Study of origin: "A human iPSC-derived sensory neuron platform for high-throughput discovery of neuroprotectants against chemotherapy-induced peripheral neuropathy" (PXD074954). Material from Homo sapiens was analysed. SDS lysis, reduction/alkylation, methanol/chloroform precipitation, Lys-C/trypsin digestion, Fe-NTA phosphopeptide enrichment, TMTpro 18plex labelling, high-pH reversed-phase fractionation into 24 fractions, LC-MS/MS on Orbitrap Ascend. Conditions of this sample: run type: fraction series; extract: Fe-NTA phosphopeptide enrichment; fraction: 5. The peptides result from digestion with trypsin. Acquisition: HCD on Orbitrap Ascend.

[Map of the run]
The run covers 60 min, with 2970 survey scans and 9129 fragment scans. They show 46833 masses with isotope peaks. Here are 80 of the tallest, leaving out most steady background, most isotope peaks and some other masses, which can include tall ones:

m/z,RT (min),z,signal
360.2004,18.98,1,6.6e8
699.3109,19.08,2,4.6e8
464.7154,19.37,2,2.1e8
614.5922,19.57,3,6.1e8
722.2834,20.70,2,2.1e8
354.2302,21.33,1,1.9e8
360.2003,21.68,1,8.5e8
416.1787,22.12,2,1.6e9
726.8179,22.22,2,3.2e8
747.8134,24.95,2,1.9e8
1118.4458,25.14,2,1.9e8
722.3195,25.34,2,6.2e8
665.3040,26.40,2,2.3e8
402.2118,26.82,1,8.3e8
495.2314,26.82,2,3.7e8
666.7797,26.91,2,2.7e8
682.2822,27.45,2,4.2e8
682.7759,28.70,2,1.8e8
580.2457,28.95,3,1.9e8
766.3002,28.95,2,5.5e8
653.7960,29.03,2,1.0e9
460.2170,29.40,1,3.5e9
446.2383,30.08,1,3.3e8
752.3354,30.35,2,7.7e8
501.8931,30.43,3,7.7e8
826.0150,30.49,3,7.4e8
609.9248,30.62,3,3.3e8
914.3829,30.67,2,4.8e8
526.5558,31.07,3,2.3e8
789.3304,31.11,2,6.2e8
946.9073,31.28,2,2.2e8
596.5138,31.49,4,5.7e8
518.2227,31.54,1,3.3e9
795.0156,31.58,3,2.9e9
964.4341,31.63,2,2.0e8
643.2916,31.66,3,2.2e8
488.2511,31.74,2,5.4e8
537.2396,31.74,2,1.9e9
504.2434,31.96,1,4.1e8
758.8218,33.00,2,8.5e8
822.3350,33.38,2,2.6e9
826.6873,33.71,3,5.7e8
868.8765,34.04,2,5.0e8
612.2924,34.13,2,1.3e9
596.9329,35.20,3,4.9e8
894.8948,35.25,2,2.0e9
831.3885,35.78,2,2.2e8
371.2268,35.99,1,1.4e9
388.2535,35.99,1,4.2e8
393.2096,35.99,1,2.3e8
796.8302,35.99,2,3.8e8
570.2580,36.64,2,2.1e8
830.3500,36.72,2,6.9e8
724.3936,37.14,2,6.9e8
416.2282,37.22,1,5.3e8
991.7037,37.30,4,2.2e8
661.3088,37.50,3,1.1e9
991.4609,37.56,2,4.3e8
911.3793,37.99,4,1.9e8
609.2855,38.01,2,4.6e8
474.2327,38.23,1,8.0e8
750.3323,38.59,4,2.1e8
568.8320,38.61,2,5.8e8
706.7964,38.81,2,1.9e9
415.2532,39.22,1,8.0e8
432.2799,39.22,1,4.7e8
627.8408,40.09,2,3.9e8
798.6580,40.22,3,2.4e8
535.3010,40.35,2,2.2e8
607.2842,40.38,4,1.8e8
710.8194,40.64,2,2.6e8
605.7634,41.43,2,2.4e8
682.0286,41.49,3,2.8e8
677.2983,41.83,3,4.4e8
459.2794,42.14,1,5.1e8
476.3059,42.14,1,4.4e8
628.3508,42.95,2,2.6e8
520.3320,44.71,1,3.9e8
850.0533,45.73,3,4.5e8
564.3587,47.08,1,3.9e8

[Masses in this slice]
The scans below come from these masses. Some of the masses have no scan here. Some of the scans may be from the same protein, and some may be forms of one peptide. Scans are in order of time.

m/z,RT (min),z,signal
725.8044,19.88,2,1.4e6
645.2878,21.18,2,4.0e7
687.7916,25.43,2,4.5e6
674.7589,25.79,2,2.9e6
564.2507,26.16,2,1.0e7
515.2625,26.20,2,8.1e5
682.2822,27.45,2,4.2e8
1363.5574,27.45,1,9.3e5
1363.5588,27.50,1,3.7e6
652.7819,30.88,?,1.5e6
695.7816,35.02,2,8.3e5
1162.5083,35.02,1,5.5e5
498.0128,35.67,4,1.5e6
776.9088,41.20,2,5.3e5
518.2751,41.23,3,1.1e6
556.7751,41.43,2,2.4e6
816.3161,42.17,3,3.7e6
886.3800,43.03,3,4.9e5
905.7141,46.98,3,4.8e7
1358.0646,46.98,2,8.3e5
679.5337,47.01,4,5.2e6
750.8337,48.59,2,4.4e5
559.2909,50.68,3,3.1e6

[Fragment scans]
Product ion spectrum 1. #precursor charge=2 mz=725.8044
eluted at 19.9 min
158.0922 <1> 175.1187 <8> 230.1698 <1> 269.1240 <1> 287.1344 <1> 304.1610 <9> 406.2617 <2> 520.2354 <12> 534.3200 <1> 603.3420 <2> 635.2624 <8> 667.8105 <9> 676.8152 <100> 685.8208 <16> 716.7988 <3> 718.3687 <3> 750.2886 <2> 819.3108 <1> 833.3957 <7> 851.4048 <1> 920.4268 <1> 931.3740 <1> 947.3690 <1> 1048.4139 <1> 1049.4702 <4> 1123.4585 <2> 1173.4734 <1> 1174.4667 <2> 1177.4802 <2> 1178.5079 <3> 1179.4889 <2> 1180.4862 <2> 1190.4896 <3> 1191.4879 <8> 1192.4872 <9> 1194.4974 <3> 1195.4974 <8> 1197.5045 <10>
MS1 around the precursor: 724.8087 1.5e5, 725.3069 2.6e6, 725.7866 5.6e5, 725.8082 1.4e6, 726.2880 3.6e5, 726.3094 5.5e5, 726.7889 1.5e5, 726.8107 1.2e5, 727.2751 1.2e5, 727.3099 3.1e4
Peptide call: [TMTpro]-TQS[Phospho]DDSEER
Posterior probability: 99%
Alternative assignments: none
Marked peaks:
y1: 175.1187
y2: 304.1610
y4: 520.2354
y5: 635.2624
y6: 750.2886
b1: 406.2617
b2: 534.3200
b5: 931.3740
y1-NH3: 158.0922
y2-NH3: 287.1344
y7-H3PO4: 819.3108
y8-H3PO4: 947.3690
b3-H3PO4: 603.3420
b4-H3PO4: 718.3687
b5-H3PO4: 833.3957
b6-H3PO4: 920.4268
b7-H3PO4: 1049.4702
b8-H3PO4: 1178.5079
p-H3PO4++: 676.8152
p-H2O++: 716.7988

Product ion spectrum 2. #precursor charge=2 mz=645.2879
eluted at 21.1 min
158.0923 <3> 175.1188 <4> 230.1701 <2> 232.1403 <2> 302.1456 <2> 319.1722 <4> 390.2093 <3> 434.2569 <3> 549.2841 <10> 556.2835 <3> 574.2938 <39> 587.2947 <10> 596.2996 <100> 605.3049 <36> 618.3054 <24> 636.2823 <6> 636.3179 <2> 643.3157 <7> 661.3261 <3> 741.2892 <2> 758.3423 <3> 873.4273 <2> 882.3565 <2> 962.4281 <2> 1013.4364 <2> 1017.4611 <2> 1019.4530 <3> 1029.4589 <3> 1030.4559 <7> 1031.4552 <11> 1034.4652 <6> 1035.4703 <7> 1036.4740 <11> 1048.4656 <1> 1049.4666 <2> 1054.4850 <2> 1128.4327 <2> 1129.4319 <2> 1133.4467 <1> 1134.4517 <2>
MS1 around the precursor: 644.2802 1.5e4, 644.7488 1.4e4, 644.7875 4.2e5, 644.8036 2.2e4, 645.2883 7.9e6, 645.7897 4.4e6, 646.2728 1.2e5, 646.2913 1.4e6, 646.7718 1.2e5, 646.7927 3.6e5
Peptide call: [TMTpro]-EDS[Phospho]PSASGR
Posterior probability: 98%
Alternative assignments: none
Marked peaks:
y1: 175.1188
y2: 232.1403
y3: 319.1722
y4: 390.2093
y6: 574.2938
y7: 741.2892
b1: 434.2569
b2: 549.2841
y1-NH3: 158.0923
y3-NH3: 302.1456
y6-H2O: 556.2835
y7-H3PO4: 643.3157
y8-H3PO4: 758.3423
b3-H3PO4: 618.3054
b5-H2O: 882.3565
b6-H3PO4: 873.4273
p-H3PO4++: 596.2996
p-H2O++: 636.2823

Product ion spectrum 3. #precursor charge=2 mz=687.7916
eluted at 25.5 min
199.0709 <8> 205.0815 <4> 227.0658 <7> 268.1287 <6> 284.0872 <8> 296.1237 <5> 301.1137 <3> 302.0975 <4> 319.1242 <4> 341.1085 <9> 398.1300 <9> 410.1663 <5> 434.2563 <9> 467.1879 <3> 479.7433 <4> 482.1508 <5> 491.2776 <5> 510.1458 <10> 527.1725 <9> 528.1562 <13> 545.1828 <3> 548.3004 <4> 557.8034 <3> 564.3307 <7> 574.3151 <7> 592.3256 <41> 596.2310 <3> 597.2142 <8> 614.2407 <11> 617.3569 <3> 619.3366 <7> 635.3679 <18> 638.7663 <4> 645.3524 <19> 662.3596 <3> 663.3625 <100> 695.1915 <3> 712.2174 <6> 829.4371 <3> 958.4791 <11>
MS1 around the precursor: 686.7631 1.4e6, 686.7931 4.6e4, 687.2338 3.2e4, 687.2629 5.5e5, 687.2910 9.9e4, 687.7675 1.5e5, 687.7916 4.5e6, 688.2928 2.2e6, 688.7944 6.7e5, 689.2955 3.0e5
Peptide call: [TMTpro]-EGTAPS[Phospho]ENGE
Posterior probability: 99%
Alternative assignments: none
Marked peaks:
y2: 205.0815
y3: 319.1242
y6: 712.2174
b1: 434.2563
b2: 491.2776
b3: 592.3256
b4: 663.3625
y3-H2O: 301.1137
y3-NH3: 302.0975
y6-H3PO4: 614.2407
y6-NH3: 695.1915
b3-H2O: 574.3151
b4-H2O: 645.3524
b6-H3PO4: 829.4371
b7-H3PO4: 958.4791
a3: 564.3307
a4: 635.3679

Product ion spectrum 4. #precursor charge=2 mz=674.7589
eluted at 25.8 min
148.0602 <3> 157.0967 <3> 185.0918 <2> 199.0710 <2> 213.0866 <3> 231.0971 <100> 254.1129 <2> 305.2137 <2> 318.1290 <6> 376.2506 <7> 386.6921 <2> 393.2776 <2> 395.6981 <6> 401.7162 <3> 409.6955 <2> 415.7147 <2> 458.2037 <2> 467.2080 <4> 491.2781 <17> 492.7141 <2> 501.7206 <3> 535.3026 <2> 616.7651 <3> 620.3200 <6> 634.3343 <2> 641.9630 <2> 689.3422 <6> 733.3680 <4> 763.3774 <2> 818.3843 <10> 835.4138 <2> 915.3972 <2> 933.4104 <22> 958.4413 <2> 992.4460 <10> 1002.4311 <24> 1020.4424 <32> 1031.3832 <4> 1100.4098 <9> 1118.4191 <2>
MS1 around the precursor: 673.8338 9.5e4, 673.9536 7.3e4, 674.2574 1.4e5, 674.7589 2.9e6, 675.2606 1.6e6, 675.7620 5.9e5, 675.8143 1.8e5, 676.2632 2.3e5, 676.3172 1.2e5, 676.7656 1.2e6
Peptide call: [TMTpro]-ADES[Phospho]EDSPD
Posterior probability: 99%
Alternative assignments: none
Marked peaks:
y2: 231.0971
y3: 318.1290
b1: 376.2506
b2: 491.2781
b3: 620.3200
b6: 1031.3832
b7: 1118.4191
y2-H2O: 213.0866
b4-H3PO4: 689.3422
b5-H3PO4: 818.3843
b6-H3PO4: 933.4104
b7-H3PO4: 1020.4424
b7-H2O: 1100.4098
internal-SP-CO: 157.0967
internal-SP: 185.0918
intact tag: 305.2137

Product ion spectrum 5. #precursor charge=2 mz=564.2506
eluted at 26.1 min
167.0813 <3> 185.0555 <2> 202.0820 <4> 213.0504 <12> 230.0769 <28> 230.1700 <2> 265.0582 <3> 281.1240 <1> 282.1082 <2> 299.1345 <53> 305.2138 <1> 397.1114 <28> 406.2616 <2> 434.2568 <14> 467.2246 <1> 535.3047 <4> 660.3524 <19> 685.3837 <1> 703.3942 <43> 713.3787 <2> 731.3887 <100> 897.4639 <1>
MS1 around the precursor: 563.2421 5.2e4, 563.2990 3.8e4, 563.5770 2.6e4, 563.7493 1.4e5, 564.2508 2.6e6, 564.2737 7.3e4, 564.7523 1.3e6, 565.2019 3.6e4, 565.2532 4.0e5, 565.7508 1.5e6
Peptide call: [TMTpro]-EEPAPS[Phospho]N
Posterior probability: 99%
Alternative assignments: none
Marked peaks:
y3: 397.1114
b1: 434.2568
b3: 660.3524
b4: 731.3887
y2-H3PO4: 202.0820
y3-H3PO4: 299.1345
y5-H3PO4: 467.2246
b4-H2O: 713.3787
b6-H3PO4: 897.4639
a1: 406.2616
a2: 535.3047
a4: 703.3942
internal-PS[Phospho]: 265.0582
intact tag: 305.2138

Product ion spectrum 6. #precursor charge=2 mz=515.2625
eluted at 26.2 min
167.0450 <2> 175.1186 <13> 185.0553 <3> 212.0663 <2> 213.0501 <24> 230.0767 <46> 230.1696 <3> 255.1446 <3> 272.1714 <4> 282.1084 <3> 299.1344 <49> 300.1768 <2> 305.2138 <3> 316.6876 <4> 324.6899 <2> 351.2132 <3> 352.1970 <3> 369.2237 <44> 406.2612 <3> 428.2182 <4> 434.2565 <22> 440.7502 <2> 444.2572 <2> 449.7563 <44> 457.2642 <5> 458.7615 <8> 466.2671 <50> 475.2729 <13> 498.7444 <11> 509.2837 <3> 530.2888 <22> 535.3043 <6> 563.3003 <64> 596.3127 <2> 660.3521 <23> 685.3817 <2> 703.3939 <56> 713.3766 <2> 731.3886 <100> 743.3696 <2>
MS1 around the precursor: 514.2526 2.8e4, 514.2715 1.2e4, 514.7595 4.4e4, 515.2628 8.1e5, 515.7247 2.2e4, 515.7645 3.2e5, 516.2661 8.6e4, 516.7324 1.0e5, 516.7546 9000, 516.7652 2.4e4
Compared with scan 5, the neutral mass is about 97.98 Da lighter. Shared peaks include that scan's b1, b3 and b4. Moved by the same mass: that scan's y3 to 299.1344.
Peptide call: [TMTpro]-EEPAPS[Dehydrated]N
Posterior probability: 85%
Alternative assignments: none
Marked peaks:
y3: 299.1344
b1: 434.2565
b2: 563.3003
b3: 660.3521
b4: 731.3886
y2-NH3: 185.0553
y3-NH3: 282.1084
b4-H2O: 713.3766
a1: 406.2612
a2: 535.3043
a4: 703.3939
intact tag: 305.2138

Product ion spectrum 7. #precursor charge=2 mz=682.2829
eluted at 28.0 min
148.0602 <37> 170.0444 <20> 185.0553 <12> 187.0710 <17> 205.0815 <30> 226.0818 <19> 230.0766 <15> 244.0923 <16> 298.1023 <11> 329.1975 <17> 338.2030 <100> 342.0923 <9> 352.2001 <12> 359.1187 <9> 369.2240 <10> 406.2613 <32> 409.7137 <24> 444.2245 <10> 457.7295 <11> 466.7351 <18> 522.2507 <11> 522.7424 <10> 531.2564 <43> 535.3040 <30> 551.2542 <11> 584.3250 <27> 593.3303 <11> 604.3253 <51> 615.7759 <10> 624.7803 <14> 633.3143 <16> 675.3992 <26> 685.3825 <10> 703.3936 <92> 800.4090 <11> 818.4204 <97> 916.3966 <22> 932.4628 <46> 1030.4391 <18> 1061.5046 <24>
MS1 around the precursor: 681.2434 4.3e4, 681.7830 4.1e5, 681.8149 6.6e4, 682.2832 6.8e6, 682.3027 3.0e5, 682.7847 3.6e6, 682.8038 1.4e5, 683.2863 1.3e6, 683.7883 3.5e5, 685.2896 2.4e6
Peptide call: [TMTpro]-TES[Phospho]VDNEGE
Posterior probability: 99%
Alternative assignments: none
Marked peaks:
y1: 148.0602
y2: 205.0815
b1: 406.2613
b2: 535.3040
b5: 916.3966
b6: 1030.4391
y2-H2O: 187.0710
b3-H3PO4: 604.3253
b4-H3PO4: 703.3936
b5-H3PO4: 818.4204
b6-H3PO4: 932.4628
b7-H3PO4: 1061.5046
internal-NE-H2O: 226.0818
internal-DN: 230.0766
internal-NE: 244.0923
internal-DNE: 359.1187

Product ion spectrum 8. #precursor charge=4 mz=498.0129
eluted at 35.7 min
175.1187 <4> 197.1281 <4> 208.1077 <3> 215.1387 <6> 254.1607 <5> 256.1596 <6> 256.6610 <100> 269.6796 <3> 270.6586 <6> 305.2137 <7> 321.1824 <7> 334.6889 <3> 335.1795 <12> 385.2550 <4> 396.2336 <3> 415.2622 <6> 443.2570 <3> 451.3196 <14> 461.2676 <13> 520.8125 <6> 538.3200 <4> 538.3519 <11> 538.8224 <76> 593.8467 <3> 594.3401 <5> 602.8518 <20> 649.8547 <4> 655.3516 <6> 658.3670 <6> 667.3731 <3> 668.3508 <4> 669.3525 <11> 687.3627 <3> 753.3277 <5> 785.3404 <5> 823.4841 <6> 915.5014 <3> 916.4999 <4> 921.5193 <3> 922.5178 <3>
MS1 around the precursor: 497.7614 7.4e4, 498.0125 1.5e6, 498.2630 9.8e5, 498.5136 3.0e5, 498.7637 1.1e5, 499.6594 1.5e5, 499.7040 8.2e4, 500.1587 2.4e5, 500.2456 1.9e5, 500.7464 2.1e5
Peptide call: [TMTpro]-SS[Phospho]PEQPRPSTSK[TMTpro]
Posterior probability: 85%
Alternative assignments: [TMTpro]-S[Phospho]SPEQPRPSTSK[TMTpro] (15%)
Too few site-determining ions to place the modification firmly.
Marked peaks (best match):
y1: 451.3196
y2: 538.3519
y2++: 269.6796
y5: 823.4841
y7++: 538.8224
y8++: 602.8518
y9++: 667.3731
b4: 785.3404
y8-H2O++: 593.8467
y8-NH3++: 594.3401
y9-H2O++: 658.3670
b2-H3PO4: 461.2676
b4-H3PO4: 687.3627
internal-PR: 254.1607
intact tag: 305.2137

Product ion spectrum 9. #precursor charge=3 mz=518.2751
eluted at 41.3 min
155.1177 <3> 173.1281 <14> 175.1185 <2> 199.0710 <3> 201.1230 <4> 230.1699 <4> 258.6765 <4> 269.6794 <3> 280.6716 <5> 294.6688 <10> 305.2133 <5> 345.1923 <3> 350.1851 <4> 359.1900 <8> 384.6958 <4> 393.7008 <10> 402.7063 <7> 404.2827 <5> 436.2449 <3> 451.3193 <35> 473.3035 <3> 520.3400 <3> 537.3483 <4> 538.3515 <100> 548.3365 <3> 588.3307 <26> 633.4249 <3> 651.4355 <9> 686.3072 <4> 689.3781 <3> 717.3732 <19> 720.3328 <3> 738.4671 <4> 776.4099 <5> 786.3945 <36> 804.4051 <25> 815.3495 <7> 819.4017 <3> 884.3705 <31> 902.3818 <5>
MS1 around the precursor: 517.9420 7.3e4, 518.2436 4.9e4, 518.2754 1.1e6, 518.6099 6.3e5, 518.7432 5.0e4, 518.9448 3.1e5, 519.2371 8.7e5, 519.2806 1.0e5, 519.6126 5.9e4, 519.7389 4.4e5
Peptide call: [TMTpro]-VS[Phospho]DESLSK[TMTpro]
Posterior probability: 99%
Alternative assignments: none
Marked peaks:
y1: 451.3193
y2: 538.3515
y2++: 269.6794
y3: 651.4355
y4: 738.4671
b1: 404.2827
b3: 686.3072
b4: 815.3495
b5: 902.3818
y2-H2O: 520.3400
y3-H2O: 633.4249
b2-H3PO4: 473.3035
b3-H3PO4: 588.3307
b4-H3PO4: 717.3732
b5-H3PO4: 804.4051
b5-H2O: 884.3705
internal-SL-CO: 173.1281
internal-SL: 201.1230
intact tag: 305.2133

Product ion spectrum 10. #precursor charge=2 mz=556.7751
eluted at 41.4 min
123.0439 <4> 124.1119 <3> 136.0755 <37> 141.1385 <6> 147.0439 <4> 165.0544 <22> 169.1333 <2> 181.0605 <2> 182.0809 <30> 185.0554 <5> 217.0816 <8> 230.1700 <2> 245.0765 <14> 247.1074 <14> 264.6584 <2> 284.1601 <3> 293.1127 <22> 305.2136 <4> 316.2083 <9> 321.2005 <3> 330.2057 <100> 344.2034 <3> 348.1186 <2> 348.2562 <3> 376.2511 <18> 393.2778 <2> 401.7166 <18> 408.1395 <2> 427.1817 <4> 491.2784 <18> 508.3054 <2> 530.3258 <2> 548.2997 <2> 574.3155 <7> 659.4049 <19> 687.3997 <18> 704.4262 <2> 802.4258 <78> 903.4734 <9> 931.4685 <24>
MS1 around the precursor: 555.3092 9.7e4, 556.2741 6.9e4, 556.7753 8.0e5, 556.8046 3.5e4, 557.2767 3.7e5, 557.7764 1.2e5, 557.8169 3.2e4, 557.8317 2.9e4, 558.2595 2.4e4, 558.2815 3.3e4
Peptide call: [TMTpro]-ADT[Dehydrated]LDEY
Posterior probability: 90%
Alternative assignments: none
Marked peaks:
y1: 182.0809
b1: 376.2511
b2: 491.2784
b3: 574.3155
b4: 687.3997
b5: 802.4258
b6: 931.4685
y2-H2O: 293.1127
y3-H2O: 408.1395
a1: 348.2562
a4: 659.4049
a6: 903.4734
internal-DE-CO: 217.0816
internal-DE: 245.0765
internal-DT[Dehydrated]LD: 427.1817
imm Y: 136.0755
intact tag: 305.2136

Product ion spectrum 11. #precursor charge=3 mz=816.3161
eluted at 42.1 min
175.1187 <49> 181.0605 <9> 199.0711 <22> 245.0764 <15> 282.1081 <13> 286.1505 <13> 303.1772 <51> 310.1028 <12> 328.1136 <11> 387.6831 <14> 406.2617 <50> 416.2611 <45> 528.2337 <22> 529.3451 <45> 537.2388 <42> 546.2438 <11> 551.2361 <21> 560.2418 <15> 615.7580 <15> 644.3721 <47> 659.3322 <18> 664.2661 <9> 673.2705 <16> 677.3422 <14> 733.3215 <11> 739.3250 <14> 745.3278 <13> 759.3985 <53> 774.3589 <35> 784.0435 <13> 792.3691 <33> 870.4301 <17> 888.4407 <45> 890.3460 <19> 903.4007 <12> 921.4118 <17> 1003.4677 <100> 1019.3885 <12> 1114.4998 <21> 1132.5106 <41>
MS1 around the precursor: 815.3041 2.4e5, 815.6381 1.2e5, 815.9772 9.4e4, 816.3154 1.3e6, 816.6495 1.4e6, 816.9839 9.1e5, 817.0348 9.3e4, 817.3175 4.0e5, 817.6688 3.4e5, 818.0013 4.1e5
Peptide call: [TMTpro]-TSS[Phospho]DDES[Phospho]EEDEDDLLQR
Posterior probability: 60%
Alternative assignments: [TMTpro]-TS[Phospho]SDDES[Phospho]EEDEDDLLQR (35%)
Too few site-determining ions to place the modification firmly.
Marked peaks (best match):
y1: 175.1187
y2: 303.1772
y3: 416.2611
y4: 529.3451
y5: 644.3721
y6: 759.3985
y7: 888.4407
y8: 1003.4677
y9: 1132.5106
b1: 406.2617
b5: 890.3460
b6: 1019.3885
y2-NH3: 286.1505
y7-H2O: 870.4301
y9-H2O: 1114.4998
b4-H3PO4: 677.3422
b5-H3PO4: 792.3691
b6-H3PO4: 921.4118
internal-DE: 245.0764

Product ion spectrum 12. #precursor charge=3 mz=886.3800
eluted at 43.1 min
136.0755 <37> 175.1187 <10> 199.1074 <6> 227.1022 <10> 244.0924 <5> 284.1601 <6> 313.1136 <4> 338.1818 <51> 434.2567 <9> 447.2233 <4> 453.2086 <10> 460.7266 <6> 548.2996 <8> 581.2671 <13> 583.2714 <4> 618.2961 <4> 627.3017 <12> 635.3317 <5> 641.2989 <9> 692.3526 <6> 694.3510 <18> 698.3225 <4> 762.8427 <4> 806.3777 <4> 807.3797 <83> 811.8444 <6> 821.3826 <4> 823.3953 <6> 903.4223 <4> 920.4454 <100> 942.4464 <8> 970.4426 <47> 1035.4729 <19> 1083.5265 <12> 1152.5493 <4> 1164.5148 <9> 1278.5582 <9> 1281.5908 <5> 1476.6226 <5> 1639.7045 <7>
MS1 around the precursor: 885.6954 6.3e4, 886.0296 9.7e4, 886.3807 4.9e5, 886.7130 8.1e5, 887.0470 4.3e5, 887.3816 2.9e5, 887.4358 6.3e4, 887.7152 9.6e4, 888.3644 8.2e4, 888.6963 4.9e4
Peptide call: [TMTpro]-ENSGDYIS[Phospho]ENEDPELQDYR
Posterior probability: 99%
Alternative assignments: none
Marked peaks:
y1: 175.1187
y2: 338.1818
y3: 453.2086
y4: 581.2671
y5: 694.3510
y6: 823.3953
y7: 920.4454
y7++: 460.7266
y8: 1035.4729
y9: 1164.5148
y10: 1278.5582
b1: 434.2567
b2: 548.2996
b3: 635.3317
b4: 692.3526
b5: 807.3797
b6: 970.4426
b7: 1083.5265
y7-NH3: 903.4223
y12-H3PO4: 1476.6226
b8-H3PO4: 1152.5493
b9-H3PO4: 1281.5908
b12-H3PO4: 1639.7045
a6: 942.4464
internal-PE-CO: 199.1074
internal-PE: 227.1022
internal-EN: 244.0924
internal-PELQD: 583.2714
imm Y: 136.0755

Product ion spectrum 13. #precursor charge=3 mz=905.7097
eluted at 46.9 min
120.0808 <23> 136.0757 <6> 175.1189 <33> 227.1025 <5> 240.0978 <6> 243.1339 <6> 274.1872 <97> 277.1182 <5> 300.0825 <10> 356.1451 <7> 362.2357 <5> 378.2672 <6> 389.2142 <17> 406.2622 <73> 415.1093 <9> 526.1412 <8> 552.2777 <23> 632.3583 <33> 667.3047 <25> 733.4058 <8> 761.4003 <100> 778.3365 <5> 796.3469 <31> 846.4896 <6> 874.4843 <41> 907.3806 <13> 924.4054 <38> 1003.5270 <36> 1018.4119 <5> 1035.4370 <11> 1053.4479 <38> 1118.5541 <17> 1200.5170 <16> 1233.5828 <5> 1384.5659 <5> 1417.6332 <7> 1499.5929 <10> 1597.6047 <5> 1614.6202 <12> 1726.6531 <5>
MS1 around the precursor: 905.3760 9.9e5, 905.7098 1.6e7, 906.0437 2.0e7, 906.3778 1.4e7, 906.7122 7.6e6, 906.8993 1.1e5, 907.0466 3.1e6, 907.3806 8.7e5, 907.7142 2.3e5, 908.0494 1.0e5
Peptide call: [TMTpro]-TPEELEDDS[Phospho]DFEQEDYDVR
Posterior probability: 99%
Alternative assignments: none
Marked peaks:
y1: 175.1189
y2: 274.1872
y3: 389.2142
y4: 552.2777
y5: 667.3047
y6: 796.3469
y7: 924.4054
y8: 1053.4479
y9: 1200.5170
b1: 406.2622
b3: 632.3583
b4: 761.4003
b5: 874.4843
b6: 1003.5270
b7: 1118.5541
b8: 1233.5828
y6-H2O: 778.3365
y7-NH3: 907.3806
y8-H2O: 1035.4370
y11-H3PO4: 1384.5659
y12-H3PO4: 1499.5929
y13-H3PO4: 1614.6202
b10-H3PO4: 1417.6332
a1: 378.2672
a4: 733.4058
a5: 846.4896
internal-PE: 227.1025
internal-EL: 243.1339
internal-FE: 277.1182
internal-PEE: 356.1451
imm F: 120.0808
imm Y: 136.0757

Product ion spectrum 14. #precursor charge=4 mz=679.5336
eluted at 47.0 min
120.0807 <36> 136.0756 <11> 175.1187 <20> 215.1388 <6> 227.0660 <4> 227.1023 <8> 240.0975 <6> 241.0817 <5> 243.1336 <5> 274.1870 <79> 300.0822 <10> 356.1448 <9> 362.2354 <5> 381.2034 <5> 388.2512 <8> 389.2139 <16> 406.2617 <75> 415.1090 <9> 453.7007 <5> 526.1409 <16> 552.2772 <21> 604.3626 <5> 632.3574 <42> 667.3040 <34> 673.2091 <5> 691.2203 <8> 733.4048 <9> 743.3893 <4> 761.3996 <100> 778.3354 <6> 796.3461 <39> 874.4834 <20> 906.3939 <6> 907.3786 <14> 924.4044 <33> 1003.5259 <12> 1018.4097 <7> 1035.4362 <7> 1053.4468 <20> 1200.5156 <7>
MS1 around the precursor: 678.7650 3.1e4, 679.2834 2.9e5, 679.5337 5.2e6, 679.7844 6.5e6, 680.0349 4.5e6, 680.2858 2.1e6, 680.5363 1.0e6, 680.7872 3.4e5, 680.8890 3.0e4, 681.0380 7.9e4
Same neutral mass as scan 13, in a different charge state and at about the same time. The peaks in common include scan 13's y2, y3, y4, y5, y6, y7, y8 and y9.
Peptide call: [TMTpro]-TPEELEDDS[Phospho]DFEQEDYDVR
Posterior probability: 99%
Alternative assignments: none
Marked peaks:
y1: 175.1187
y2: 274.1870
y3: 389.2139
y4: 552.2772
y5: 667.3040
y6: 796.3461
y7: 924.4044
y8: 1053.4468
y9: 1200.5156
b1: 406.2617
b3: 632.3574
b4: 761.3996
b5: 874.4834
b6: 1003.5259
y6-H2O: 778.3354
y7-H2O: 906.3939
y7-NH3: 907.3786
y7-H2O++: 453.7007
y8-H2O: 1035.4362
b4-H2O: 743.3893
a3: 604.3626
a4: 733.4048
internal-EL-CO: 215.1388
internal-PE: 227.1023
internal-EL: 243.1336
internal-PEE: 356.1448
imm F: 120.0807
imm Y: 136.0756

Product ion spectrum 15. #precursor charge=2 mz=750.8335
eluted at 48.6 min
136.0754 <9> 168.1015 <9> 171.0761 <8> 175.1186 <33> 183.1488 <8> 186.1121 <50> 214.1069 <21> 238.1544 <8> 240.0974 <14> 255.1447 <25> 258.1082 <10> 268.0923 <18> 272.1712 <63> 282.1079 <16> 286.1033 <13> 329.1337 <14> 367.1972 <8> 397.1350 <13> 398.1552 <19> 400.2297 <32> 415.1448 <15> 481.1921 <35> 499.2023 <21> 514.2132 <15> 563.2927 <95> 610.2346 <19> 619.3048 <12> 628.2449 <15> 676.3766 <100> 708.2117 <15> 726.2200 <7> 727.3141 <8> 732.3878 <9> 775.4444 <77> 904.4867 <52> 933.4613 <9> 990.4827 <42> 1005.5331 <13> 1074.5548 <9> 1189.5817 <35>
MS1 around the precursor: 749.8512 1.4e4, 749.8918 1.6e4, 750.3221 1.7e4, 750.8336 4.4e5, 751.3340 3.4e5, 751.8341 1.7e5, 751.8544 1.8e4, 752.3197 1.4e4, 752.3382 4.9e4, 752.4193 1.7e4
Peptide call: [Acetyl]-S[Phospho]TSLGSNLSELDR
Posterior probability: 45%
Alternative assignments: [Acetyl]-STS[Phospho]LGSNLSELDR (35%); [Acetyl]-ST[Phospho]SLGSNLSELDR (10%)
Too few site-determining ions to place the modification firmly.
Marked peaks (best match):
y1: 175.1186
y5: 619.3048
y6: 732.3878
y8: 933.4613
y9: 990.4827

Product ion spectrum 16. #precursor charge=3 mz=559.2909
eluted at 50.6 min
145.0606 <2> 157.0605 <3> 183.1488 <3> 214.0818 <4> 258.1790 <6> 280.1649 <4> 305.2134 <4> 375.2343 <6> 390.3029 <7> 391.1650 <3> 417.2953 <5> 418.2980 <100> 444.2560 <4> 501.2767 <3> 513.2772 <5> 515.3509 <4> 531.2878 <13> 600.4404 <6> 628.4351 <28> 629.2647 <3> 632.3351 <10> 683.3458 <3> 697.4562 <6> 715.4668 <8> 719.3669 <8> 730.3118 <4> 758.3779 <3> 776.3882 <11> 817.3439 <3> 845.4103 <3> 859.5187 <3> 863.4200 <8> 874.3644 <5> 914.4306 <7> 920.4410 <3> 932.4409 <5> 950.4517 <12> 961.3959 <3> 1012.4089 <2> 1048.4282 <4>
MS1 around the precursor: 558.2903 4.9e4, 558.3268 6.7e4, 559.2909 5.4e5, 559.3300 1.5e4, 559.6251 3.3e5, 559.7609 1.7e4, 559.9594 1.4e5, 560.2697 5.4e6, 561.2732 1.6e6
Peptide call: [TMTpro]-LPISSGSTSS[Phospho]SRI
Posterior probability: 75%
Alternative assignments: [TMTpro]-LPISSGSTS[Phospho]SSRI (15%); [TMTpro]-LPISSGSTSSS[Phospho]RI (10%)
Too few site-determining ions to place the modification firmly.
Marked peaks (best match):
y3: 375.2343
y5: 629.2647
y6: 730.3118
y7: 817.3439
y8: 874.3644
y9: 961.3959
y10: 1048.4282
b1: 418.2980
b2: 515.3509
b3: 628.4351
b4: 715.4668
b6: 859.5187
y4-H3PO4: 444.2560
y5-H3PO4: 531.2878
y6-H3PO4: 632.3351
y7-H3PO4: 719.3669
y8-H3PO4: 776.3882
y9-H3PO4: 863.4200
y10-H3PO4: 950.4517
b4-H2O: 697.4562
a1: 390.3029
a3: 600.4404
internal-SG: 145.0606
intact tag: 305.2134

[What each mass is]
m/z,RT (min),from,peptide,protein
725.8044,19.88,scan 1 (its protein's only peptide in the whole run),[TMTpro]-TQS[Phospho]DDSEER,DCAF5 (rests on one peptide)
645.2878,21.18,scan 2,[TMTpro]-EDS[Phospho]PSASGR,PHRF1
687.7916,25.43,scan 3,[TMTpro]-EGTAPS[Phospho]ENGE,HMGN3
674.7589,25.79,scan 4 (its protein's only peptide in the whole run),[TMTpro]-ADES[Phospho]EDSPD,ADGRB2 (rests on one peptide)
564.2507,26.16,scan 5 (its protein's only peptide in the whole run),[TMTpro]-EEPAPS[Phospho]N,CCAR2 (rests on one peptide)
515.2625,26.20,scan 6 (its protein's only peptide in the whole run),[TMTpro]-EEPAPS[Dehydrated]N,CCAR2 (rests on one peptide)
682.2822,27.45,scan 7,[TMTpro]-TES[Phospho]VDNEGE,HMGN3
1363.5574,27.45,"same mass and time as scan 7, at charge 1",[TMTpro]-TES[Phospho]VDNEGE,HMGN3
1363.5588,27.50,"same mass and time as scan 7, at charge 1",[TMTpro]-TES[Phospho]VDNEGE,HMGN3
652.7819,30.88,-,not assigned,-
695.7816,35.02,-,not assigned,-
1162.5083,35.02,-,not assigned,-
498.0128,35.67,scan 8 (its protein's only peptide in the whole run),[TMTpro]-SS[Phospho]PEQPRPSTSK[TMTpro] (site uncertain),PML (rests on one peptide)
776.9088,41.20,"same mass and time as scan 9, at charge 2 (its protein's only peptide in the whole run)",[TMTpro]-VS[Phospho]DESLSK[TMTpro],SLC20A2 (rests on one peptide)
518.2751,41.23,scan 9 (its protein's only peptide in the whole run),[TMTpro]-VS[Phospho]DESLSK[TMTpro],SLC20A2 (rests on one peptide)
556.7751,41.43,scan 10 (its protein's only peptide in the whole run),[TMTpro]-ADT[Dehydrated]LDEY,LSM1 (rests on one peptide)
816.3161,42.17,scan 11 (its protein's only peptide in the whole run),[TMTpro]-TSS[Phospho]DDES[Phospho]EEDEDDLLQR (site uncertain),UTP18 (rests on one peptide)
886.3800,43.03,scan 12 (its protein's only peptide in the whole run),[TMTpro]-ENSGDYIS[Phospho]ENEDPELQDYR,AKAP9 (rests on one peptide)
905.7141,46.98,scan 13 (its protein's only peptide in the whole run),[TMTpro]-TPEELEDDS[Phospho]DFEQEDYDVR,CTNNA2 (rests on one peptide)
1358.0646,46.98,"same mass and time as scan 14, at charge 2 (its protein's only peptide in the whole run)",[TMTpro]-TPEELEDDS[Phospho]DFEQEDYDVR,CTNNA2 (rests on one peptide)
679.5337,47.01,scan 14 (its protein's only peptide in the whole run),[TMTpro]-TPEELEDDS[Phospho]DFEQEDYDVR,CTNNA2 (rests on one peptide)
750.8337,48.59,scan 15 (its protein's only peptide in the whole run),[Acetyl]-S[Phospho]TSLGSNLSELDR (site uncertain),PXN (rests on one peptide)
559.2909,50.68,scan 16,[TMTpro]-LPISSGSTSS[Phospho]SRI (site uncertain),ADGRG1

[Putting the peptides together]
- Scans 3 and 7: 2 peptides of High mobility group nucleosome-binding domain-containing protein 3 (HMGN3, Q15651). These scans cover residues 73-82 and 91-99 of its 99 residues.